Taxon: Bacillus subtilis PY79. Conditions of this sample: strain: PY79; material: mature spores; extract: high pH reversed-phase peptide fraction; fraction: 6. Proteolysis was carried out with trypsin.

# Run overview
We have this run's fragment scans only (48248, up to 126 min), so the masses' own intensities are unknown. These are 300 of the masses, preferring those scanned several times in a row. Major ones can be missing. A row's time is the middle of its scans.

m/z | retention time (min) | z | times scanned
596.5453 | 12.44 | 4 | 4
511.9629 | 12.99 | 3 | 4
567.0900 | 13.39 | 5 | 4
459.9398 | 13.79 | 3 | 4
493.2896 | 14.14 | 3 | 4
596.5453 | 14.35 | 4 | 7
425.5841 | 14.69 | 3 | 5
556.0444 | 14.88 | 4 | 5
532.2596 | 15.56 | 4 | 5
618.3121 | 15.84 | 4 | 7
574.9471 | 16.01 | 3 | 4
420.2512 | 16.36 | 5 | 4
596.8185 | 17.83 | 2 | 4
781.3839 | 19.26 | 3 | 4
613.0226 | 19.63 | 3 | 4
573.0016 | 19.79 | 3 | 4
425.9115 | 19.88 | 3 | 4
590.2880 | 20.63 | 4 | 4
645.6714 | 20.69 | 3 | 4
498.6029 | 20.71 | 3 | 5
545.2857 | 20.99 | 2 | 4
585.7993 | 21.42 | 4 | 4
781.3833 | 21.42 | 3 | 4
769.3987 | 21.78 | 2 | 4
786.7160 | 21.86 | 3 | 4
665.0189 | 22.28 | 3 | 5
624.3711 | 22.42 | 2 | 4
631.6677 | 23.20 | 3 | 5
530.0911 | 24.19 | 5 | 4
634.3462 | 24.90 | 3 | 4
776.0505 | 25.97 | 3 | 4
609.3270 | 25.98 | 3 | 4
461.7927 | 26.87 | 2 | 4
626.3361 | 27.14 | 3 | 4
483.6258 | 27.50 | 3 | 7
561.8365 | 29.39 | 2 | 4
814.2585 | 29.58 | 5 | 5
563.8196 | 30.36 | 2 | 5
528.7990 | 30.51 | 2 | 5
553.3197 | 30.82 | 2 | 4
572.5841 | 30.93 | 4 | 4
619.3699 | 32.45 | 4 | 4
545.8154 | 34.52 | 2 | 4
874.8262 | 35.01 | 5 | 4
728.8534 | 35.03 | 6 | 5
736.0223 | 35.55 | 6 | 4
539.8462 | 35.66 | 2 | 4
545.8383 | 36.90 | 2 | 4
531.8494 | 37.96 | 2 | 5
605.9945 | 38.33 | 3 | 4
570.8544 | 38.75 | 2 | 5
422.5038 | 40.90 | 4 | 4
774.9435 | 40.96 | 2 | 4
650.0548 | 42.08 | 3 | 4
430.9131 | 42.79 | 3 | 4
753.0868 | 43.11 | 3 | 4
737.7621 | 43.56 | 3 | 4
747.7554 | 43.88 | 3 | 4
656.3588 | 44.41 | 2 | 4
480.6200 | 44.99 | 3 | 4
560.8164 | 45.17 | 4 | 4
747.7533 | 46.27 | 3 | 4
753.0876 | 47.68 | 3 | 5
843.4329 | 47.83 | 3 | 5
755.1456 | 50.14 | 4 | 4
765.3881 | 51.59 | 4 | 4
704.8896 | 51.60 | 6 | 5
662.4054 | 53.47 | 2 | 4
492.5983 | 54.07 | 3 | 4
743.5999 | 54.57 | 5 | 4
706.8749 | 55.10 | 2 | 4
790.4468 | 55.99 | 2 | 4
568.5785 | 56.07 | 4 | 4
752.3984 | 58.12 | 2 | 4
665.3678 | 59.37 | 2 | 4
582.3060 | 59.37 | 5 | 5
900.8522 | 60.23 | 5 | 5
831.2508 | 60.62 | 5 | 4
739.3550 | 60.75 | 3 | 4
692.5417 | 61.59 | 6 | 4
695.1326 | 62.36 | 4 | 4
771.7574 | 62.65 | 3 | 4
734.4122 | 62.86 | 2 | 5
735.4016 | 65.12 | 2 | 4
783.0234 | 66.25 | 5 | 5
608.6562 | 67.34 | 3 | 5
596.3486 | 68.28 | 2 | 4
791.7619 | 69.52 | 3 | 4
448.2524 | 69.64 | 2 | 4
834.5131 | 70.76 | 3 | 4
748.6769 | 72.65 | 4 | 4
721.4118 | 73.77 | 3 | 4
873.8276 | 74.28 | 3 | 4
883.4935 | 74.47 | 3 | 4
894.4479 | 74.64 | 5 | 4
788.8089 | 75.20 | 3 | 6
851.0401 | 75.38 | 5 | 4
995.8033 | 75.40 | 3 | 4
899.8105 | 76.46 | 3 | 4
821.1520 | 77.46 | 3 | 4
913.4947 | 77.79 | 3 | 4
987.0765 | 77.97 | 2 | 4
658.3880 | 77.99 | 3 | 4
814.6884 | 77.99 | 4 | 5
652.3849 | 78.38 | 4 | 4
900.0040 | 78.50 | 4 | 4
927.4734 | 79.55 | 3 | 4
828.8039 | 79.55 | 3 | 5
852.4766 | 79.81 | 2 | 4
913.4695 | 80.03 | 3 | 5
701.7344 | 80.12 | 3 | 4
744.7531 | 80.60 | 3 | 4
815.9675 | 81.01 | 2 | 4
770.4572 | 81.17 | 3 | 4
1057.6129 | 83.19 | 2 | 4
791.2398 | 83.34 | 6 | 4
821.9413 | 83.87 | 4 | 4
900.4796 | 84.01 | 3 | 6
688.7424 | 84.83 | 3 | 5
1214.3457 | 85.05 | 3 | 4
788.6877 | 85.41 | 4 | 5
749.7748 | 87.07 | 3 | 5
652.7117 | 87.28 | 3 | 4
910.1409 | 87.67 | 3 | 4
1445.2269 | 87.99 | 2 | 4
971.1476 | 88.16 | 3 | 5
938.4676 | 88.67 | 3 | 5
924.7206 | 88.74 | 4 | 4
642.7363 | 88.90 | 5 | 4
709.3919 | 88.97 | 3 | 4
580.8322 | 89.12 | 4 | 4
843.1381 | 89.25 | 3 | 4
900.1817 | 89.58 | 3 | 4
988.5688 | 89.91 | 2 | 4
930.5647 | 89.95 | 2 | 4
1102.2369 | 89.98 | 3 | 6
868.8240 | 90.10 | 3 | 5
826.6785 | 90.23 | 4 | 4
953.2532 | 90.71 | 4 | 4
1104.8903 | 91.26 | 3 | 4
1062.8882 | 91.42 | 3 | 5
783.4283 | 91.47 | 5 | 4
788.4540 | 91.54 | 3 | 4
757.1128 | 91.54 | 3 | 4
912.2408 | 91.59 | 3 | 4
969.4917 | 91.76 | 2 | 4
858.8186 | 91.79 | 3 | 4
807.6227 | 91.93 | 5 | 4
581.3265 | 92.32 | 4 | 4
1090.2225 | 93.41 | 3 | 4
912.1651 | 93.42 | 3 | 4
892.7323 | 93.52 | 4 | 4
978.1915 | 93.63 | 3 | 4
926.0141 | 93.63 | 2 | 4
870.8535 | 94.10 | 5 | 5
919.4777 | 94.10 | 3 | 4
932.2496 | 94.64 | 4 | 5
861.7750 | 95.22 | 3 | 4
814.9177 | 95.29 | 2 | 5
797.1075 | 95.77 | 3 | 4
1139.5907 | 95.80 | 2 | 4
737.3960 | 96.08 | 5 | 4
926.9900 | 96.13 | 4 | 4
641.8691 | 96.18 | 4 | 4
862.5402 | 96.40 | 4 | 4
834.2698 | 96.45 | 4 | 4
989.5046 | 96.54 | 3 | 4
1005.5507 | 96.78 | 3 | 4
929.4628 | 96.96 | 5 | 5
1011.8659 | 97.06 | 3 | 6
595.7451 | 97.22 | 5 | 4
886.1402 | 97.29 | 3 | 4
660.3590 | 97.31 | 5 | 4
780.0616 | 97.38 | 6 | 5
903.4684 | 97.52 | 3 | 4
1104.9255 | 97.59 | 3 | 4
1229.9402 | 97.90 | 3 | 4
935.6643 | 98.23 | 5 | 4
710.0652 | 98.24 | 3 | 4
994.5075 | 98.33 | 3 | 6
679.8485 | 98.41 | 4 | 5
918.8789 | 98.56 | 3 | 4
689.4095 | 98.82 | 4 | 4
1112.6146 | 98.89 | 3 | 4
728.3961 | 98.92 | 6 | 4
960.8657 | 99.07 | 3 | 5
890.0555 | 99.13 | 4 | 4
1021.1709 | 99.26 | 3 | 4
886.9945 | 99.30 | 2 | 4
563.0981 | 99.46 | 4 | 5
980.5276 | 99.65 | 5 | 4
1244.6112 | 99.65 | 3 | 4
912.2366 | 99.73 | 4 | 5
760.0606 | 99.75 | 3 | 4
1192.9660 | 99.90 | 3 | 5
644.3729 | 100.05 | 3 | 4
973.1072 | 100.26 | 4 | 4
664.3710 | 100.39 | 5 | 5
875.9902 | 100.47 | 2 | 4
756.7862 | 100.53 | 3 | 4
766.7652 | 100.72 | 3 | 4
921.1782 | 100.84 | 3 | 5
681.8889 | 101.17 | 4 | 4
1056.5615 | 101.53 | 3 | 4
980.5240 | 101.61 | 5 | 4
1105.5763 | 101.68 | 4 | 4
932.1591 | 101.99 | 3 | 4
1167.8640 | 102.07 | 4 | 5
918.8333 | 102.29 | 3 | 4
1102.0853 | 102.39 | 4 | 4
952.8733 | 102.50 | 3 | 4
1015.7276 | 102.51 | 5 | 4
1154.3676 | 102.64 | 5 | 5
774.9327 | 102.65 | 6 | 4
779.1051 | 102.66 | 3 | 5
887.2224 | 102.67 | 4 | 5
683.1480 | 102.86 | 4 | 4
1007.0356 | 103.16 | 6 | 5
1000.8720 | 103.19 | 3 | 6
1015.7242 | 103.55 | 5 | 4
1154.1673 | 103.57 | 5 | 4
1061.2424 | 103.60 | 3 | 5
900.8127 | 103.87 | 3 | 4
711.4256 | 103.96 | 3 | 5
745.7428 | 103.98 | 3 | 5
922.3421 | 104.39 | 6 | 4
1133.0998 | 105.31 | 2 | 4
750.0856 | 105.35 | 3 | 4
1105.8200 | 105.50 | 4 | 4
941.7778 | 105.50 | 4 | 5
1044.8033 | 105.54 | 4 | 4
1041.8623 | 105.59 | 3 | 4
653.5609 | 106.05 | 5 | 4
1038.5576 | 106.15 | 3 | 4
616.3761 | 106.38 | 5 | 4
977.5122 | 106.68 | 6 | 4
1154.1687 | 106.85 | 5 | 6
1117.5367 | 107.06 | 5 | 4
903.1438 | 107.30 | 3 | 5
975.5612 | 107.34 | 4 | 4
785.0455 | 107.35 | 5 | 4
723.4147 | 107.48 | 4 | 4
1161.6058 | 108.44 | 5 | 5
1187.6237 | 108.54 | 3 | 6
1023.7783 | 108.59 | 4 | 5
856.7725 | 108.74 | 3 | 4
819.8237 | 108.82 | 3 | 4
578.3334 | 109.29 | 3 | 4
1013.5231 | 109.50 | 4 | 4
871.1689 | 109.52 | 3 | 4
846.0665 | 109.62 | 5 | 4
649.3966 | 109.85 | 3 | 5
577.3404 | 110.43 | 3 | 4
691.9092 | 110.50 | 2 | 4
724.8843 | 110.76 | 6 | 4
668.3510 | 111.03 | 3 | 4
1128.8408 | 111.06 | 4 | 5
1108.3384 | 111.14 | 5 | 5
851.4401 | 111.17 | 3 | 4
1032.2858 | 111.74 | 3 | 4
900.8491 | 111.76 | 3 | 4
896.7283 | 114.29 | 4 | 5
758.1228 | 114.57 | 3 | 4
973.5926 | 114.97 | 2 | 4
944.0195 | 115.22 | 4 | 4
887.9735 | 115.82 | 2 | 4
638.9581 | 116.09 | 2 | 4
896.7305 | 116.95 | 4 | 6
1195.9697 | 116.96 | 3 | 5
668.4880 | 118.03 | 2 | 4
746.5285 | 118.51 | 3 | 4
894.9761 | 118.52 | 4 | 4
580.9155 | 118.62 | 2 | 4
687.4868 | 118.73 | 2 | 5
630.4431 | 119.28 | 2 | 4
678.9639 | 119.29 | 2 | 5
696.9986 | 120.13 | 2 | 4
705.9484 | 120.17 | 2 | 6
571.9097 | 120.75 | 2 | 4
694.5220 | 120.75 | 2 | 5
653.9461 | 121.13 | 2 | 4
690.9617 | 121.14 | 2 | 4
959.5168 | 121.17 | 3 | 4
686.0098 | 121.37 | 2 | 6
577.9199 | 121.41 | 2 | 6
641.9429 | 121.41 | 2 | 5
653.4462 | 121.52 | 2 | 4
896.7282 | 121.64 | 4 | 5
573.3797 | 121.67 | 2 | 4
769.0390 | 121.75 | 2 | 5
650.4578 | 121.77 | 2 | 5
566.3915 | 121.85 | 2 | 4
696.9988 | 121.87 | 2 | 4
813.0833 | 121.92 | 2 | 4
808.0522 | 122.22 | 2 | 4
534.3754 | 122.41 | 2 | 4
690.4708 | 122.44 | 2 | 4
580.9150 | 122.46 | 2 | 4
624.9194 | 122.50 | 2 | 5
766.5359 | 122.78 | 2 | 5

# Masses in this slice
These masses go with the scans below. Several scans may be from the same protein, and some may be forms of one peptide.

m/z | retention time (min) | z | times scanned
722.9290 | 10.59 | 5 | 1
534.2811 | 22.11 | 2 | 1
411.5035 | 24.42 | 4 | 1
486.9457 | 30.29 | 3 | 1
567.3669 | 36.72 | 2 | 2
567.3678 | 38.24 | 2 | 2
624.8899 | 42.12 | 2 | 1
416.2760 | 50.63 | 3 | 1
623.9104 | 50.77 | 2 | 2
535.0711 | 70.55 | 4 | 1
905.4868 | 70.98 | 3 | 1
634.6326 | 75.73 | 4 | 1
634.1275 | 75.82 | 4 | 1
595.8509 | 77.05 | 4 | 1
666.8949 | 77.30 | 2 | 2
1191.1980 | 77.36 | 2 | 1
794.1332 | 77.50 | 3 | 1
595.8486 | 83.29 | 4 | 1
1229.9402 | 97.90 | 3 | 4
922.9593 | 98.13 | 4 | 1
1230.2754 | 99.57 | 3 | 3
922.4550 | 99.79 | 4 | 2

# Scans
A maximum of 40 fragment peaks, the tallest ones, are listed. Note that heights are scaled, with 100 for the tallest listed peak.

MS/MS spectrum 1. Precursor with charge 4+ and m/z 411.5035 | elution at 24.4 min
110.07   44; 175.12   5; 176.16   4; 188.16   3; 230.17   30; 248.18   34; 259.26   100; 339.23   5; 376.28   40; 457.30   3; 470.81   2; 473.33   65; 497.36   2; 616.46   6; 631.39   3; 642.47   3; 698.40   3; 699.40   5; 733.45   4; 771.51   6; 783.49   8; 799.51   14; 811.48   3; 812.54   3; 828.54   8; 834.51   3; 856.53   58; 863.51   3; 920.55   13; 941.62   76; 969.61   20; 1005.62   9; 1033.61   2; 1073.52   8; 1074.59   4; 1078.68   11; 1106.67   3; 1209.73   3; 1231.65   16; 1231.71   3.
Labelled peaks:
- 376.28: y1 +K[TMT6plex]
- 473.33: y2 +P
- 863.51: b3 +[TMT6plex]-M[Oxidation]K[TMT6plex]E
- 1033.61: b5 +GI
- 799.51: b3-CH4SO
- 856.53: b4-CH4SO
- 969.61: b5-CH4SO
- 1106.67: b6-CH4SO
- 1005.62: a5
- 110.07: H immonium
- 230.17: tag ion
Peptide candidates:
1. [TMT6plex]-M[Oxidation]K[TMT6plex]EGIHPK[TMT6plex] (prob. 0.98)
Protein: Large ribosomal subunit protein bL31B (rpmE2, O34967)

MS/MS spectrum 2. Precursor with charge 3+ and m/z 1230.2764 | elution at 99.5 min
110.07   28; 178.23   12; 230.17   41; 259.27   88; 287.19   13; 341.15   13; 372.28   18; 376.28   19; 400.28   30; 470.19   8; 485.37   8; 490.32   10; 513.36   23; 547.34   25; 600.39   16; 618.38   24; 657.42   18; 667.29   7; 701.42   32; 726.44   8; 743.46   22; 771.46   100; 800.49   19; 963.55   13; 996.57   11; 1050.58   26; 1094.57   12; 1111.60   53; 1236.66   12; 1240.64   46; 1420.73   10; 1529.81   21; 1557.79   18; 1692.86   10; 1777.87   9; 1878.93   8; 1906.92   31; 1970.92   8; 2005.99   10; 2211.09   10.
Labelled peaks:
- 376.28: y1 +K[TMT6plex]
- 490.32: y2 +N
- 547.34: y3 +G
- 618.38: y4 +A
- 287.19: b1 +[TMT6plex]-G
- 400.28: b2 +I
- 513.36: b3 +L
- 600.39: b4 +S
- 657.42: b5 +G
- 771.46: b6 +N
- 701.42: y5-CH4SO
- 800.49: y6-CH4SO
- 963.55: y7-CH4SO
- 1050.58: y8-CH4SO
- 1236.66: y9-CH4SO
- 1240.64: b10-NH3
- 372.28: a2
- 485.37: a3
- 743.46: a6
- 110.07: H immonium
- 230.17: tag ion
Peptide candidates:
1. [TMT6plex]-GILSGNLQ[Deamidated]DEPMHYGEVFGLWSYVM[Oxidation]AGNK[TMT6plex] with an M+1 precursor (prob. 0.70)
Protein: a variant or close relative of Uncharacterized protein YvdQ (yvdQ, O06998), if the peptide is right

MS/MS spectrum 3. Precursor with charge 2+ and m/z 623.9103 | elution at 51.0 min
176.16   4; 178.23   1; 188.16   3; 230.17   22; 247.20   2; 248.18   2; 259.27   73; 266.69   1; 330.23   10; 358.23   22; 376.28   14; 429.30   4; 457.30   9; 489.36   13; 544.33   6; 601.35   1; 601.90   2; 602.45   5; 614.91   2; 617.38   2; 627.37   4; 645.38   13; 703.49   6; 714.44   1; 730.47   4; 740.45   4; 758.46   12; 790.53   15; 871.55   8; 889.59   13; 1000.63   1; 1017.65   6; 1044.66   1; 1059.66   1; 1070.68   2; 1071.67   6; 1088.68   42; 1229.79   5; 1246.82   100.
Labelled peaks:
- 376.28: y1 +K[TMT6plex]
- 489.36: y2 +L
- 602.45: y3 +I
- 703.49: y4 +T
- 790.53: y5 +S
- 889.59: y6 +V
- 358.23: b1 +[TMT6plex]-Q
- 457.30: b2 +V
- 544.33: b3 +S
- 645.38: b4 +T
- 758.46: b5 +I
- 871.55: b6 +L
- 627.37: b4-H2O
- 740.45: b5-H2O
- 330.23: a1
- 429.30: a2
- 617.38: a4
- 730.47: a5
- 614.91: precursor-H2O(2+)
- 1246.82: precursor
- 230.17: tag ion
Peptide candidates:
1. [TMT6plex]-QVSTILK[TMT6plex] (prob. 0.99)
Protein: Uncharacterized protein YvdQ (yvdQ, O06998)

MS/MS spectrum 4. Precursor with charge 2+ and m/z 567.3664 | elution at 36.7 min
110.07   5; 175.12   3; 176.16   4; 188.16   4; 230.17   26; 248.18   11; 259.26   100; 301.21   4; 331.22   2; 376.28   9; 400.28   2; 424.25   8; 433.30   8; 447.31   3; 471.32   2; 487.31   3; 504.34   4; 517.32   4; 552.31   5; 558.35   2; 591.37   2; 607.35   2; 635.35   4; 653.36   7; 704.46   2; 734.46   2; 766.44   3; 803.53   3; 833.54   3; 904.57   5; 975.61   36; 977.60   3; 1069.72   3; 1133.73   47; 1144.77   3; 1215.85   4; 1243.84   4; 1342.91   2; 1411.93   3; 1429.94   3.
Labelled peaks:
- 376.28: y1 +K[TMT6plex]
- 433.30: y2 +G
- 504.34: y3 +A
- 704.46: y5 +SI
- 803.53: y6 +V
- 331.22: b1 +[TMT6plex]-T
- 517.32: b3 +VS
- 487.31: y3-NH3
- 1133.73: precursor
- 230.17: tag ion
Peptide candidates:
1. [TMT6plex]-TVSIAGK[TMT6plex] (prob. 0.90)
Protein: Diaminopimelate decarboxylase (lysA, P23630)

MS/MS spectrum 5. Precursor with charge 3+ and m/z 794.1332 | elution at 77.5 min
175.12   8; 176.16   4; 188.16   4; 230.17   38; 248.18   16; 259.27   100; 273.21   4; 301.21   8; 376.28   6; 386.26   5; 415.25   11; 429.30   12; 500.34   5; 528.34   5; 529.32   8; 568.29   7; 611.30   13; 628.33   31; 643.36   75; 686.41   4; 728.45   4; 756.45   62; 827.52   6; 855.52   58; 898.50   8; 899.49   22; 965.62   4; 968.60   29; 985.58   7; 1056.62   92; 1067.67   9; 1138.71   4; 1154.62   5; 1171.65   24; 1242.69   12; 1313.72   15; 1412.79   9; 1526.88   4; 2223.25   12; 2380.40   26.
Labelled peaks:
- 175.12: y1 +R
- 628.33: y5
- 985.58: y6 +K[TMT6plex]
- 1056.62: y7 +A
- 1171.65: y8 +N[Deamidated]
- 1242.69: y9 +A
- 1313.72: y10 +A
- 1412.79: y11 +V
- 301.21: b1 +[TMT6plex]-A
- 415.25: b2 +N
- 528.34: b3 +L
- 643.36: b4 +D
- 756.45: b5 +L
- 855.52: b6 +V
- 968.60: b7 +L
- 1067.67: b8 +V
- 1138.71: b9 +A
- 611.30: y5-NH3
- 1154.62: y8-NH3
- 273.21: a1
- 500.34: a3
- 728.45: a5
- 827.52: a6
- 429.30: internal AK[TMT6plex]
- 230.17: tag ion
Peptide candidates:
1. [TMT6plex]-ANLDLVLVAAN[Deamidated]AK[TMT6plex]PPVC[Carbamidomethyl]R (prob. 0.99)
Protein: Translation initiation factor IF-3 (infC, P55872)

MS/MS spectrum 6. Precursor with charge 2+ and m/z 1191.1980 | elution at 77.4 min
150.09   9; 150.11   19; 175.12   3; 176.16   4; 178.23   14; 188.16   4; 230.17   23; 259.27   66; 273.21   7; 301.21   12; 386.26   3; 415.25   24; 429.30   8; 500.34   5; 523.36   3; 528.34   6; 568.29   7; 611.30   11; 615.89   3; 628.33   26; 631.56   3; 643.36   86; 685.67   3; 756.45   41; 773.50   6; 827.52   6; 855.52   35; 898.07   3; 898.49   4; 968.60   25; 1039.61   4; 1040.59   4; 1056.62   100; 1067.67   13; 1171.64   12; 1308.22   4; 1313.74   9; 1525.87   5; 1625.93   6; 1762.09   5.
Labelled peaks:
- 175.12: y1 +R
- 628.33: y5
- 1056.62: y7 +AK[TMT6plex]
- 1171.64: y8 +N[Deamidated]
- 1525.87: y12
- 1040.59: y17(2+)
- 301.21: b1 +[TMT6plex]-A
- 415.25: b2 +N
- 528.34: b3 +L
- 643.36: b4 +D
- 756.45: b5 +L
- 855.52: b6 +V
- 968.60: b7 +L
- 1067.67: b8 +V
- 611.30: y5-NH3
- 273.21: a1
- 500.34: a3
- 827.52: a6
- 429.30: internal AK[TMT6plex]
- 230.17: tag ion
Peptide candidates:
1. [TMT6plex]-ANLDLVLVAAN[Deamidated]AK[TMT6plex]PPVC[Carbamidomethyl]R with an M+1 precursor (prob. 0.90)
Protein: Translation initiation factor IF-3 (infC, P55872)

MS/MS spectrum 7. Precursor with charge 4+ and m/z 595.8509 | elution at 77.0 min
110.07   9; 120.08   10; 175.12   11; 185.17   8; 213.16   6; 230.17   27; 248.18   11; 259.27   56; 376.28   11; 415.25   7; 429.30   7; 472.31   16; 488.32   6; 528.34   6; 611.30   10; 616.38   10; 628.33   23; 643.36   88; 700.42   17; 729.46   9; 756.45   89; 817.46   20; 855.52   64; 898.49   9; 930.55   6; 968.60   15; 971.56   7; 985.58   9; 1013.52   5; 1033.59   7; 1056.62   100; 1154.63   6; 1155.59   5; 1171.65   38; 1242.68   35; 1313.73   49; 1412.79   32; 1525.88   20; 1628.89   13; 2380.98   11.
The same neutral mass as scan 5, in a different charge state and at about the same time. Recurring here: that scan's y1, y5, y6, y7, y8, y9, y10 and y11.
Labelled peaks:
- 175.12: y1 +R
- 628.33: y5
- 985.58: y6 +K[TMT6plex]
- 1056.62: y7 +A
- 1171.65: y8 +N[Deamidated]
- 1242.68: y9 +A
- 1313.73: y10 +A
- 1412.79: y11 +V
- 1525.88: y12 +L
- 415.25: b2 +[TMT6plex]-AN
- 528.34: b3 +L
- 643.36: b4 +D
- 756.45: b5 +L
- 855.52: b6 +V
- 968.60: b7 +L
- 611.30: y5-NH3
- 1154.63: y8-NH3
- 185.17: internal LV-CO
- 213.16: internal LV
- 429.30: internal AK[TMT6plex]
- 230.17: tag ion
Peptide candidates:
1. [TMT6plex]-ANLDLVLVAAN[Deamidated]AK[TMT6plex]PPVC[Carbamidomethyl]R (prob. 0.99)
Protein: Translation initiation factor IF-3 (infC, P55872)

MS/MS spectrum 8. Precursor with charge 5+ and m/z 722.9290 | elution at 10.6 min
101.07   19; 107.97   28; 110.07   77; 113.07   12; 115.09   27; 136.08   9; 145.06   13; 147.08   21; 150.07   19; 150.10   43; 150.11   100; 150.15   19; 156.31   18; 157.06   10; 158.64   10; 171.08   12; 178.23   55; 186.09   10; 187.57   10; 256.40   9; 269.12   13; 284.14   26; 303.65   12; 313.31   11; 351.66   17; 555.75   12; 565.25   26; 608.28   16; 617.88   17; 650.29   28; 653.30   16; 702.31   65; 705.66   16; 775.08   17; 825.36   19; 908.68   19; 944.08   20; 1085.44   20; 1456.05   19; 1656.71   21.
Labelled peaks: no assignments
Peptide candidates: unassigned

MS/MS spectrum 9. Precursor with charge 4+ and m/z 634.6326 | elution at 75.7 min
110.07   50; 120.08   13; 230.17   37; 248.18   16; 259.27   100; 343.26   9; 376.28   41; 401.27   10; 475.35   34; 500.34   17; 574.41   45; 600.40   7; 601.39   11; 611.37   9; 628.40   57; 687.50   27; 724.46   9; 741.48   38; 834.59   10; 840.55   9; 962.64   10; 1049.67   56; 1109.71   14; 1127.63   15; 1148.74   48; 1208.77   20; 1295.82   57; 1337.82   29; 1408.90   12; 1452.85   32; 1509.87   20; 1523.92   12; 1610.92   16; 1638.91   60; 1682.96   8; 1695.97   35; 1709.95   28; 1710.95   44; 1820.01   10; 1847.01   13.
Labelled peaks:
- 376.28: y1 +K[TMT6plex]
- 475.35: y2 +V
- 574.41: y3 +V
- 687.50: y4 +L
- 343.26: b1 +[TMT6plex]-I
- 962.64: b7
- 1109.71: b8 +F
- 1208.77: b9 +V
- 1337.82: b10 +E
- 1452.85: b11 +N[Deamidated]
- 1509.87: b12 +G
- 1638.91: b13 +E
- 1709.95: b14 +A
- 1847.01: b15 +H
- 1610.92: a13
- 110.07: H immonium
- 120.08: F immonium
- 230.17: tag ion
- 1710.95: b14 M+1
Peptide candidates:
1. [TMT6plex]-IPRPAVVFVEN[Deamidated]GEAHLVVK[TMT6plex] with an M+2 precursor (prob. 0.90)
Protein: Diaminopimelate decarboxylase (lysA, P23630)

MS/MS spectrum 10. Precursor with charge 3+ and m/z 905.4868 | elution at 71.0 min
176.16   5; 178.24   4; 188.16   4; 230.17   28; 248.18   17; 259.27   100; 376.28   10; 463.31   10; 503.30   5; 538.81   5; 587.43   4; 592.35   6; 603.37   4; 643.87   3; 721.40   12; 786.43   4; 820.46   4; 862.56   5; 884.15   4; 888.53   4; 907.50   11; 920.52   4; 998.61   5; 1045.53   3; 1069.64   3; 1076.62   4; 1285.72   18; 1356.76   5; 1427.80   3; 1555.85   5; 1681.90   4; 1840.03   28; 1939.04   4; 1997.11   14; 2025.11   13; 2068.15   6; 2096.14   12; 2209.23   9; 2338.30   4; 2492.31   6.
Labelled peaks:
- 786.43: y6
- 1045.53: y8 +VC[Carbamidomethyl]
- 587.43: b1 +[TMT6plex]-K[TMT6plex]
- 998.61: b5
- 1069.64: b6 +A
- 1285.72: b8 +TD
- 1356.76: b9 +A
- 1427.80: b10 +A
- 1555.85: b12 +AG
- 2025.11: b16
- 230.17: tag ion
Peptide candidates:
1. [TMT6plex]-K[TMT6plex]EPGQATDAAAGIVC[Carbamidomethyl]PWLSQR with an M+1 precursor (prob. 0.99)
Protein: Uncharacterized oxidoreductase YurR (yurR, O32159)

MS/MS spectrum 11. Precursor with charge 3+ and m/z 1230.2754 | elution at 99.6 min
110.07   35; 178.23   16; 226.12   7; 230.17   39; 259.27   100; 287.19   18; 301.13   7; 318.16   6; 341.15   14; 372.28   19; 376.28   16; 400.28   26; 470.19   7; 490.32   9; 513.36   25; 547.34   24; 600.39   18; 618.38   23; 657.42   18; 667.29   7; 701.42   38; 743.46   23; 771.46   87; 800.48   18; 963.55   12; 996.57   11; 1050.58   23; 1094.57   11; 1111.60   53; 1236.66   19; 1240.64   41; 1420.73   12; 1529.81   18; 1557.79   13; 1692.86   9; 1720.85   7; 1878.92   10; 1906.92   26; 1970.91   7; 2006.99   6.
Labelled peaks:
- 376.28: y1 +K[TMT6plex]
- 490.32: y2 +N
- 547.34: y3 +G
- 618.38: y4 +A
- 287.19: b1 +[TMT6plex]-G
- 400.28: b2 +I
- 513.36: b3 +L
- 600.39: b4 +S
- 657.42: b5 +G
- 771.46: b6 +N
- 701.42: y5-CH4SO
- 800.48: y6-CH4SO
- 963.55: y7-CH4SO
- 1050.58: y8-CH4SO
- 1236.66: y9-CH4SO
- 996.57: b8-NH3
- 1111.60: b9-NH3
- 1240.64: b10-NH3
- 372.28: a2
- 743.46: a6
- 301.13: internal HY
- 110.07: H immonium
- 230.17: tag ion
Peptide candidates:
1. [TMT6plex]-GILSGNLQ[Deamidated]DEPMHYGEVFGLWSYVM[Oxidation]AGNK[TMT6plex] with an M+1 precursor (prob. 0.90)
Protein: a variant or close relative of Uncharacterized protein YvdQ (yvdQ, O06998)

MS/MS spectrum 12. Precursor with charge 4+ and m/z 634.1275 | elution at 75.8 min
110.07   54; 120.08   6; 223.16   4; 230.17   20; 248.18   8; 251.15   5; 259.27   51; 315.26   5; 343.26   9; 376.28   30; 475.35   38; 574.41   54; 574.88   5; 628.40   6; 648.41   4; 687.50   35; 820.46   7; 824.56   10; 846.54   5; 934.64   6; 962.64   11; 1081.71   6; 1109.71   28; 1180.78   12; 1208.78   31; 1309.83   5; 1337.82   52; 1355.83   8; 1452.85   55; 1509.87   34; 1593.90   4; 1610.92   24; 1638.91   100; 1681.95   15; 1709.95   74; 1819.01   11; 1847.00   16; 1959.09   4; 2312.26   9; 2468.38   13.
Labelled peaks:
- 376.28: y1 +K[TMT6plex]
- 475.35: y2 +V
- 574.41: y3 +V
- 687.50: y4 +L
- 824.56: y5 +H
- 343.26: b1 +[TMT6plex]-I
- 962.64: b7
- 1109.71: b8 +F
- 1208.78: b9 +V
- 1337.82: b10 +E
- 1452.85: b11 +N[Deamidated]
- 1509.87: b12 +G
- 1638.91: b13 +E
- 1709.95: b14 +A
- 1847.00: b15 +H
- 846.54: b6-NH3
- 315.26: a1
- 934.64: a7
- 1081.71: a8
- 1180.78: a9
- 1309.83: a10
- 1610.92: a13
- 1681.95: a14
- 1819.01: a15
- 223.16: internal HL-CO
- 251.15: internal HL
- 110.07: H immonium
- 120.08: F immonium
- 230.17: tag ion
Peptide candidates:
1. [TMT6plex]-IPRPAVVFVEN[Deamidated]GEAHLVVK[TMT6plex] (prob. 0.95)
Protein: Diaminopimelate decarboxylase (lysA, P23630)

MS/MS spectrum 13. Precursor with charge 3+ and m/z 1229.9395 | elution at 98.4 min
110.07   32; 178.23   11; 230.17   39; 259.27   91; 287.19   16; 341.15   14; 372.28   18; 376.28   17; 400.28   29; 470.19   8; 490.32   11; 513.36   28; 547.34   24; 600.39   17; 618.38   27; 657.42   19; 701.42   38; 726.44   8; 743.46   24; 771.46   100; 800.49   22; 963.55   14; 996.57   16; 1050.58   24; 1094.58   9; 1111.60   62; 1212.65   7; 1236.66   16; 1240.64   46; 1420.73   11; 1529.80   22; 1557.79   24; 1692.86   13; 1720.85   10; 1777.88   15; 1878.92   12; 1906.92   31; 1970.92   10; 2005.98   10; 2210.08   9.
Labelled peaks:
- 376.28: y1 +K[TMT6plex]
- 490.32: y2 +N
- 547.34: y3 +G
- 618.38: y4 +A
- 287.19: b1 +[TMT6plex]-G
- 400.28: b2 +I
- 513.36: b3 +L
- 600.39: b4 +S
- 657.42: b5 +G
- 771.46: b6 +N
- 701.42: y5-CH4SO
- 800.49: y6-CH4SO
- 963.55: y7-CH4SO
- 1050.58: y8-CH4SO
- 1236.66: y9-CH4SO
- 372.28: a2
- 743.46: a6
- 470.19: internal QDEP
- 110.07: H immonium
- 230.17: tag ion
Peptide candidates:
1. [TMT6plex]-GILSGNLQDEPMHYGEVFGLWSYVM[Oxidation]AGNK[TMT6plex] with an M+1 precursor (prob. 0.30)
2. [TMT6plex]-GILSGNLQ[Deamidated]DEPMHYGEVFGLWSYVM[Oxidation]AGNK[TMT6plex] (prob. 0.25)
3. [TMT6plex]-GILSGNLQ[Deamidated]DEPM[Oxidation]HYGEVFGLWSYVMAGNK[TMT6plex] (prob. 0.20)
Protein: a variant or close relative of Uncharacterized protein YvdQ (yvdQ, O06998), if the peptide is right

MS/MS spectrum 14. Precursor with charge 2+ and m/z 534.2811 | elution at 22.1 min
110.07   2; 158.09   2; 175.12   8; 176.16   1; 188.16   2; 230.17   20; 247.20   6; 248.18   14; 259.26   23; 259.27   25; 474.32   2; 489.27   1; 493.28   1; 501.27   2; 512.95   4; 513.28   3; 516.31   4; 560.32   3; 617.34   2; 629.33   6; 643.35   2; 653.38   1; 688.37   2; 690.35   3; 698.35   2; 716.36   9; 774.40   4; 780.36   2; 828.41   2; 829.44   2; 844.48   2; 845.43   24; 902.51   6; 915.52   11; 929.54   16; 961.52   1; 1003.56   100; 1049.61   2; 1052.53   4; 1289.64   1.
Labelled peaks:
- 175.12: y1 +R
- 560.32: y5
- 780.36: b5
- 158.09: y1-NH3
- 501.27: b3-CH4SO
- 629.33: b4-CH4SO
- 716.36: b5-CH4SO
- 829.44: b6-CH4SO
- 230.17: tag ion
Peptide candidates:
1. [TMT6plex]-M[Oxidation]MGQSIR (prob. 0.50)
2. [TMT6plex]-MM[Oxidation]GQSIR (prob. 0.40)
The fragments leave the site open.
Protein: Uncharacterized protein YvdQ (yvdQ, O06998)

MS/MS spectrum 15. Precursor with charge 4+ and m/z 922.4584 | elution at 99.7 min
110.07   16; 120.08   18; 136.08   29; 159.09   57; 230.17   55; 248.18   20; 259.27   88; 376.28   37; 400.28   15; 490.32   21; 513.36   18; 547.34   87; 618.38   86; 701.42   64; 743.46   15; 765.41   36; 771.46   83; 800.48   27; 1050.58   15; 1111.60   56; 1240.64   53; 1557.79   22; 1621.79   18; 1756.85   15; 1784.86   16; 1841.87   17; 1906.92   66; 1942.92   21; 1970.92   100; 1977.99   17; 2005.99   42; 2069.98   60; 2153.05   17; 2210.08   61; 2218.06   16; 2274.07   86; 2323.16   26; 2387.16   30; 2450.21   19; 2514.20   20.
Labelled peaks:
- 376.28: y1 +K[TMT6plex]
- 490.32: y2 +N
- 547.34: y3 +G
- 618.38: y4 +A
- 765.41: y5 +M[Oxidation]
- 400.28: b2 +[TMT6plex]-GI
- 513.36: b3 +L
- 771.46: b6 +SGN
- 1111.60: b9 +PQD
- 1240.64: b10 +E
- 1621.79: b13 +PM[Oxidation]H
- 1784.86: b14 +Y
- 1841.87: b15 +G
- 1970.92: b16 +E
- 2069.98: b17 +V
- 2274.07: b19 +FG
- 2387.16: b20 +L
- 701.42: y5-CH4SO
- 800.48: y6-CH4SO
- 1050.58: y8-CH4SO
- 1557.79: b13-CH4SO
- 1906.92: b16-CH4SO
- 2005.99: b17-CH4SO
- 2153.05: b18-CH4SO
- 2210.08: b19-CH4SO
- 2323.16: b20-CH4SO
- 743.46: a6
- 1756.85: a14
- 1942.92: a16
- 110.07: H immonium
- 120.08: F immonium
- 136.08: Y immonium
- 159.09: W immonium
- 230.17: tag ion
Peptide candidates:
1. [TMT6plex]-GILSGNPQDEPM[Oxidation]HYGEVFGLWSYVM[Oxidation]AGNK[TMT6plex] (prob. 0.99)
Protein: Uncharacterized protein YvdQ (yvdQ, O06998)

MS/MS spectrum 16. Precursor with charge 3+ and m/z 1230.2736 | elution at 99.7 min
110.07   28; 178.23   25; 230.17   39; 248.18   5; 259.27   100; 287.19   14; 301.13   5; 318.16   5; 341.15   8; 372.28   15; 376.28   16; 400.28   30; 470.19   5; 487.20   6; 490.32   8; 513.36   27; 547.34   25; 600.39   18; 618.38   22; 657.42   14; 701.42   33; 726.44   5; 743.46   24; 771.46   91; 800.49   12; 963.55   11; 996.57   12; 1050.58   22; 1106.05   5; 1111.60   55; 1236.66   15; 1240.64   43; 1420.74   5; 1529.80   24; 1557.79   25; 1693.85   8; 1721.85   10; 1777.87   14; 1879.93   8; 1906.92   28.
Labelled peaks:
- 376.28: y1 +K[TMT6plex]
- 490.32: y2 +N
- 547.34: y3 +G
- 618.38: y4 +A
- 287.19: b1 +[TMT6plex]-G
- 400.28: b2 +I
- 513.36: b3 +L
- 600.39: b4 +S
- 657.42: b5 +G
- 771.46: b6 +N
- 701.42: y5-CH4SO
- 800.49: y6-CH4SO
- 963.55: y7-CH4SO
- 1050.58: y8-CH4SO
- 1236.66: y9-CH4SO
- 372.28: a2
- 743.46: a6
- 301.13: internal HY
- 487.20: internal HYGE
- 110.07: H immonium
- 230.17: tag ion
Peptide candidates:
1. [TMT6plex]-GILSGNLQ[Deamidated]DEPMHYGEVFGLWSYVM[Oxidation]AGNK[TMT6plex] with an M+1 precursor (prob. 0.40)
Protein: a variant or close relative of Uncharacterized protein YvdQ (yvdQ, O06998), if the peptide is right

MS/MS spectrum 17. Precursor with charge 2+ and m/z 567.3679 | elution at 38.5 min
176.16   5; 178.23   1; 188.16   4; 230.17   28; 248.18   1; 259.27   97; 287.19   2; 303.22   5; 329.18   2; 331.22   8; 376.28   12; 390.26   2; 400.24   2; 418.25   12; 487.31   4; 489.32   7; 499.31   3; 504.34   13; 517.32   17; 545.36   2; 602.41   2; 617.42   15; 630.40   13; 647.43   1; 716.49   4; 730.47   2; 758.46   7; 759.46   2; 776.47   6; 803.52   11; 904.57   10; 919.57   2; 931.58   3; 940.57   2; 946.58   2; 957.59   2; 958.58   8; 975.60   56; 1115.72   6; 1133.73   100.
Labelled peaks:
- 376.28: y1 +K[TMT6plex]
- 504.34: y3 +AG
- 617.42: y4 +I
- 716.49: y5 +V
- 803.52: y6 +S
- 331.22: b1 +[TMT6plex]-T
- 418.25: b2 +S
- 517.32: b3 +V
- 630.40: b4 +I
- 758.46: b6 +AG
- 487.31: y3-NH3
- 400.24: b2-H2O
- 499.31: b3-H2O
- 303.22: a1
- 390.26: a2
- 489.32: a3
- 602.41: a4
- 730.47: a6
- 1133.73: precursor
- 230.17: tag ion
Peptide candidates:
1. [TMT6plex]-TSVIAGK[TMT6plex] (prob. 0.75)

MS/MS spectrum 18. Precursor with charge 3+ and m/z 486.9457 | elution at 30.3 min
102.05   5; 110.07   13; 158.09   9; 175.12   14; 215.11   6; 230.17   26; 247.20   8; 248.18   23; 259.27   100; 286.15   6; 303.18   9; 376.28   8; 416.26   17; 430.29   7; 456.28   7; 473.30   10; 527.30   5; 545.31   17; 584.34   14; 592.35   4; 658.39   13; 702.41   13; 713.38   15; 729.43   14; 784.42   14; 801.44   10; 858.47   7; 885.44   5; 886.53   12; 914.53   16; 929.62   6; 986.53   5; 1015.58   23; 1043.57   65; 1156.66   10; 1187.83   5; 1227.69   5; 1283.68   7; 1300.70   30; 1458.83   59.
Labelled peaks:
- 175.12: y1 +R
- 303.18: y3 +AG
- 416.26: y4 +I
- 545.31: y5 +E
- 658.39: y6 +L
- 729.43: y7 +A
- 858.47: y8 +E
- 986.53: y9 +Q
- 473.30: b2 +[TMT6plex]-SR
- 801.44: b5 +QEA
- 914.53: b6 +L
- 1043.57: b7 +E
- 1156.66: b8 +I
- 1227.69: b9 +A
- 158.09: y1-NH3
- 215.11: y2-NH3
- 286.15: y3-NH3
- 527.30: y5-H2O
- 456.28: b2-NH3
- 584.34: b3-NH3
- 713.38: b4-NH3
- 784.42: b5-NH3
- 886.53: a6
- 1015.58: a7
- 1458.83: precursor
- 102.05: E immonium
- 230.17: tag ion
Peptide candidates:
1. [TMT6plex]-SRQEALEIAGR (prob. 0.99)
Protein: Translation initiation factor IF-3 (infC, P55872)

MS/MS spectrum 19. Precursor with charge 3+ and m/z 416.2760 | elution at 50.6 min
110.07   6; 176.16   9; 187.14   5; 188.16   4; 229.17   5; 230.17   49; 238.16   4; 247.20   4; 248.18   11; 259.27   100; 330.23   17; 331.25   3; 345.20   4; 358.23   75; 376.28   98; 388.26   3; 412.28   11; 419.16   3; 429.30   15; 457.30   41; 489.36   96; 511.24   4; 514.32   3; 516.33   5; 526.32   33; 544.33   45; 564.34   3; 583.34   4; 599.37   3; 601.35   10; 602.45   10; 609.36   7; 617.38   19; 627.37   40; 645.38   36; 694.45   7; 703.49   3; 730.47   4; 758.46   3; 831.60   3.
The same neutral mass as scan 3, in a different charge state and at about the same time. The peaks in common include scan 3's b2, b3, b4, b5, y1, y2, y3 and y4.
Labelled peaks:
- 376.28: y1 +K[TMT6plex]
- 489.36: y2 +L
- 602.45: y3 +I
- 703.49: y4 +T
- 358.23: b1 +[TMT6plex]-Q
- 457.30: b2 +V
- 544.33: b3 +S
- 645.38: b4 +T
- 758.46: b5 +I
- 526.32: b3-H2O
- 627.37: b4-H2O
- 330.23: a1
- 429.30: a2
- 516.33: a3
- 617.38: a4
- 730.47: a5
- 230.17: tag ion
Peptide candidates:
1. [TMT6plex]-QVSTILK[TMT6plex] (prob. 0.99)
Protein: Uncharacterized protein YvdQ (yvdQ, O06998)

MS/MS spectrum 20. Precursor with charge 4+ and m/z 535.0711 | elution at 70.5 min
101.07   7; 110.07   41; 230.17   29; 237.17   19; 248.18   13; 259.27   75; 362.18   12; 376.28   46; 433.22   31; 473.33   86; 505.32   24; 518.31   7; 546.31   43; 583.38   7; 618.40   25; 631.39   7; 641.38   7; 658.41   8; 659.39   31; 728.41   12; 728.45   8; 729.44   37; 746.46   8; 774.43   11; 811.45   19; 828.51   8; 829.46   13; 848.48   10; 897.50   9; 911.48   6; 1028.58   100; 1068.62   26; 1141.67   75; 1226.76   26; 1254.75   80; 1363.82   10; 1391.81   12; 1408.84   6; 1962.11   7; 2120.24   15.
Labelled peaks:
- 376.28: y1 +K[TMT6plex]
- 505.32: y2 +E
- 618.40: y3 +L
- 746.46: y4 +Q
- 1028.58: b4
- 1141.67: b5 +L
- 1254.75: b6 +I
- 1391.81: b7 +H
- 728.45: y4-H2O
- 729.44: y4-NH3
- 1226.76: a6
- 1363.82: a7
- 101.07: Q immonium
- 110.07: H immonium
- 230.17: tag ion
Peptide candidates:
1. [TMT6plex]-YYK[TMT6plex]DLIHQLEK[TMT6plex] (prob. 0.99)
Protein: Uncharacterized oxidoreductase YurR (yurR, O32159)

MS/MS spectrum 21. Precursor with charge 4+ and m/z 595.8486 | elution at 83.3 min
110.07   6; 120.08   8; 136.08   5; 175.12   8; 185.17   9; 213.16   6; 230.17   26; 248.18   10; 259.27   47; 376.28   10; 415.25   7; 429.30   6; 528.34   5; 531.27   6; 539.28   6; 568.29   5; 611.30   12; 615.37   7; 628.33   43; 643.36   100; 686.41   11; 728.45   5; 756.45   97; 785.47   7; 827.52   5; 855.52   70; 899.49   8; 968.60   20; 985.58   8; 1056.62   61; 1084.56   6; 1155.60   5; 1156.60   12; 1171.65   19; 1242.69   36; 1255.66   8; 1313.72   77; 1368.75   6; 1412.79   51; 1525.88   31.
The same precursor as scan 7, but 6 min later. The peaks in common include scan 7's y5, y6, y7, y8, y9, y10, y11 and y12.
Labelled peaks:
- 175.12: y1 +R
- 531.27: y4 +PVC[Carbamidomethyl]
- 628.33: y5 +P
- 985.58: y6 +K[TMT6plex]
- 1056.62: y7 +A
- 1171.65: y8 +N[Deamidated]
- 1242.69: y9 +A
- 1313.72: y10 +A
- 1412.79: y11 +V
- 1525.88: y12 +L
- 415.25: b2 +[TMT6plex]-AN
- 528.34: b3 +L
- 643.36: b4 +D
- 756.45: b5 +L
- 855.52: b6 +V
- 968.60: b7 +L
- 611.30: y5-NH3
- 615.37: a4
- 728.45: a5
- 827.52: a6
- 185.17: internal LV-CO
- 213.16: internal LV
- 429.30: internal AK[TMT6plex]
- 230.17: tag ion
Peptide candidates:
1. [TMT6plex]-ANLDLVLVAAN[Deamidated]AK[TMT6plex]PPVC[Carbamidomethyl]R (prob. 0.99)
Protein: Translation initiation factor IF-3 (infC, P55872)

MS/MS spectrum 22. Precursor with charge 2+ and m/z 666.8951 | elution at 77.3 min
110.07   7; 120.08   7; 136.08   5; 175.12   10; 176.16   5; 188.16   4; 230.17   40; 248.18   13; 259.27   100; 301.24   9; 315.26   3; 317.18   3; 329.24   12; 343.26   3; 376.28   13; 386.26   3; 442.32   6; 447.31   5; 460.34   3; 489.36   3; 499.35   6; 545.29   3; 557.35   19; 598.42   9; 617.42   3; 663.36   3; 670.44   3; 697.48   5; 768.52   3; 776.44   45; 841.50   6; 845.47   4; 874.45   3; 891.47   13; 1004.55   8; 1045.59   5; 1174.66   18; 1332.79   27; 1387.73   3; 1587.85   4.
Labelled peaks:
- 175.12: y1 +R
- 663.36: y7
- 776.44: y8 +L
- 891.47: y9 +N[Deamidated]
- 1004.55: y10 +L
- 329.24: b1 +[TMT6plex]-V
- 442.32: b2 +L
- 557.35: b3 +N[Deamidated]
- 670.44: b4 +L
- 841.50: b7 +GGG
- 1045.59: b9 +FG
- 874.45: y9-NH3
- 301.24: a1
- 1332.79: precursor
- 120.08: F immonium
- 230.17: tag ion
Peptide candidates:
1. [TMT6plex]-VLN[Deamidated]LGGGFGIR (prob. 0.99)
Protein: Diaminopimelate decarboxylase (lysA, P23630)

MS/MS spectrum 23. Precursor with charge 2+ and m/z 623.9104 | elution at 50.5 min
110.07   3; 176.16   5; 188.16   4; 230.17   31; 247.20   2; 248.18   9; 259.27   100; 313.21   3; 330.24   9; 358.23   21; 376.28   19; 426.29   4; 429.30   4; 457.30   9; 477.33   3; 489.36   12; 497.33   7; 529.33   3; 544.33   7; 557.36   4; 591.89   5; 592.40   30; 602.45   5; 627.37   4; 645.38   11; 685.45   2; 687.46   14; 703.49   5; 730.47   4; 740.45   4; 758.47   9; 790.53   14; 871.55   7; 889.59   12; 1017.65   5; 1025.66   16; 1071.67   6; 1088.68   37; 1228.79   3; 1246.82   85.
Same neutral mass as scan 19, at another charge and at about the same time. Shared peaks include that scan's b2, b3, b4, b5, y1, y2, y3 and y4.
Labelled peaks:
- 376.28: y1 +K[TMT6plex]
- 489.36: y2 +L
- 602.45: y3 +I
- 703.49: y4 +T
- 790.53: y5 +S
- 889.59: y6 +V
- 358.23: b1 +[TMT6plex]-Q
- 457.30: b2 +V
- 544.33: b3 +S
- 645.38: b4 +T
- 758.47: b5 +I
- 871.55: b6 +L
- 627.37: b4-H2O
- 740.45: b5-H2O
- 330.24: a1
- 429.30: a2
- 730.47: a5
- 1246.82: precursor
- 230.17: tag ion
Peptide candidates:
1. [TMT6plex]-QVSTILK[TMT6plex] (prob. 0.99)
Protein: Uncharacterized protein YvdQ (yvdQ, O06998)

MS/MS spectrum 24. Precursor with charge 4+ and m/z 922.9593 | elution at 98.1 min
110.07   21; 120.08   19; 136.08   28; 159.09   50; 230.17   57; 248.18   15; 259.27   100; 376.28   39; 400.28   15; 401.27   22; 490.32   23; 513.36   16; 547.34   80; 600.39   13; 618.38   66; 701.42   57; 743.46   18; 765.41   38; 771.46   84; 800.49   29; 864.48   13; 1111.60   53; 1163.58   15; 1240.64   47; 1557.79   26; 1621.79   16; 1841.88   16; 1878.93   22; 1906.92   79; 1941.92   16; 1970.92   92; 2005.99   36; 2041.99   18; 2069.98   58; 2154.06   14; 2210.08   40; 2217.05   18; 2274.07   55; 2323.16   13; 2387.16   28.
Labelled peaks:
- 376.28: y1 +K[TMT6plex]
- 490.32: y2 +N
- 547.34: y3 +G
- 618.38: y4 +A
- 765.41: y5 +M[Oxidation]
- 864.48: y6 +V
- 400.28: b2 +[TMT6plex]-GI
- 513.36: b3 +L
- 600.39: b4 +S
- 771.46: b6 +GN
- 701.42: y5-CH4SO
- 800.49: y6-CH4SO
- 1240.64: b10-NH3
- 743.46: a6
- 110.07: H immonium
- 120.08: F immonium
- 136.08: Y immonium
- 159.09: W immonium
- 230.17: tag ion
Peptide candidates:
1. [TMT6plex]-GILSGNLQ[Deamidated]DEPMHYGEVFGLWSYVM[Oxidation]AGNK[TMT6plex] with an M+1 precursor (prob. 0.75)
Protein: a variant or close relative of Uncharacterized protein YvdQ (yvdQ, O06998), if the peptide is right

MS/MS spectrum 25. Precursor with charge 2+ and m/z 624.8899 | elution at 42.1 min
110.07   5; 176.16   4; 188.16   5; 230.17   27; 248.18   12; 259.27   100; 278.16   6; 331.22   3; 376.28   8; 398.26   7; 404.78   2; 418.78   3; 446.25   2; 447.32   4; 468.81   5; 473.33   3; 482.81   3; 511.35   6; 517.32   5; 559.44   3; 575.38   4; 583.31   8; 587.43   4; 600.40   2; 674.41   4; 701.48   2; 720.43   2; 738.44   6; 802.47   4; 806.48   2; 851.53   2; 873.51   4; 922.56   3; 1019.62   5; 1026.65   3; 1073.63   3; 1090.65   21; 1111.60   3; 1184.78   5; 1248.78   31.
Labelled peaks:
- 376.28: y1 +K[TMT6plex]
- 447.32: y2 +A
- 575.38: y3 +Q
- 738.44: y4 +Y
- 851.53: y5 +L
- 922.56: y6 +A
- 398.26: b2 +[TMT6plex]-PA
- 511.35: b3 +L
- 674.41: b4 +Y
- 802.47: b5 +Q
- 873.51: b6 +A
- 720.43: y4-H2O
- 1248.78: precursor
- 230.17: tag ion
Peptide candidates:
1. [TMT6plex]-PALYQAK[TMT6plex] (prob. 0.99)
Protein: Diaminopimelate decarboxylase (lysA, P23630)

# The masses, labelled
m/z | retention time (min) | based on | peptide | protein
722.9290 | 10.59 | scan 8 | unlabelled | -
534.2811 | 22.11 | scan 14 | [TMT6plex]-M[Oxidation]MGQSIR (site uncertain) | yvdQ
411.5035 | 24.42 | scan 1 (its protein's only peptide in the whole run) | [TMT6plex]-M[Oxidation]K[TMT6plex]EGIHPK[TMT6plex] | rpmE2 (rests on one peptide)
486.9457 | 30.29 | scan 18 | [TMT6plex]-SRQEALEIAGR | infC
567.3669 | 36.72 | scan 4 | [TMT6plex]-TVSIAGK[TMT6plex] | lysA
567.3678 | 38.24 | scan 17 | [TMT6plex]-TSVIAGK[TMT6plex] (uncertain) | -
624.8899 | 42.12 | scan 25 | [TMT6plex]-PALYQAK[TMT6plex] | lysA
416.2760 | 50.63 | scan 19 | [TMT6plex]-QVSTILK[TMT6plex] | yvdQ
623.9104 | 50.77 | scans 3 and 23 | [TMT6plex]-QVSTILK[TMT6plex] | yvdQ
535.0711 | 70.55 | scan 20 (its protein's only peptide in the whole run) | [TMT6plex]-YYK[TMT6plex]DLIHQLEK[TMT6plex] | yurR (rests on one peptide)
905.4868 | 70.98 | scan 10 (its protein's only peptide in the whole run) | [TMT6plex]-K[TMT6plex]EPGQATDAAAGIVC[Carbamidomethyl]PWLSQR with an M+1 precursor | yurR (rests on one peptide)
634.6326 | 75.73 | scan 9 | [TMT6plex]-IPRPAVVFVEN[Deamidated]GEAHLVVK[TMT6plex] with an M+2 precursor | lysA
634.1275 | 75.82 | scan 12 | [TMT6plex]-IPRPAVVFVEN[Deamidated]GEAHLVVK[TMT6plex] | lysA
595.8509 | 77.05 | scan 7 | [TMT6plex]-ANLDLVLVAAN[Deamidated]AK[TMT6plex]PPVC[Carbamidomethyl]R | infC
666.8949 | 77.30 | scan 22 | [TMT6plex]-VLN[Deamidated]LGGGFGIR | lysA
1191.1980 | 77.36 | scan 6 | [TMT6plex]-ANLDLVLVAAN[Deamidated]AK[TMT6plex]PPVC[Carbamidomethyl]R with an M+1 precursor | infC
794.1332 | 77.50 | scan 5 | [TMT6plex]-ANLDLVLVAAN[Deamidated]AK[TMT6plex]PPVC[Carbamidomethyl]R | infC
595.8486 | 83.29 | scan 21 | [TMT6plex]-ANLDLVLVAAN[Deamidated]AK[TMT6plex]PPVC[Carbamidomethyl]R | infC
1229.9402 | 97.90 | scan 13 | [TMT6plex]-GILSGNLQDEPMHYGEVFGLWSYVM[Oxidation]AGNK[TMT6plex] with an M+1 precursor (only a guess) | a variant or close relative of yvdQ, if the peptide is right
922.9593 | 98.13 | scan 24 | [TMT6plex]-GILSGNLQ[Deamidated]DEPMHYGEVFGLWSYVM[Oxidation]AGNK[TMT6plex] with an M+1 precursor (uncertain) | a variant or close relative of yvdQ, if the peptide is right
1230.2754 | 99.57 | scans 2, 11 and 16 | [TMT6plex]-GILSGNLQ[Deamidated]DEPMHYGEVFGLWSYVM[Oxidation]AGNK[TMT6plex] with an M+1 precursor | a variant or close relative of yvdQ
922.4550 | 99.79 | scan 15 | [TMT6plex]-GILSGNPQDEPM[Oxidation]HYGEVFGLWSYVM[Oxidation]AGNK[TMT6plex] | yvdQ

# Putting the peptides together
- Scans 3, 11, 14, 15, 19 and 23: 4 peptides of Uncharacterized protein YvdQ (yvdQ, O06998) or of its close relatives. Scans 2, 13, 16 and 24 may belong here too.
- Scans 4, 9, 12, 22 and 25: 4 peptides of Diaminopimelate decarboxylase (lysA, P23630). These scans cover residues 242-252, 331-337, 353-359 and 401-419 of its 439 residues.
- Scans 5, 6, 7, 18 and 21: 2 peptides of Translation initiation factor IF-3 (infC, P55872). These scans cover residues 31-59 of its 173 residues.
- Scans 10 and 20: 2 peptides of Uncharacterized oxidoreductase YurR (yurR, O32159). These scans cover residues 33-53 and 68-78 of its 372 residues.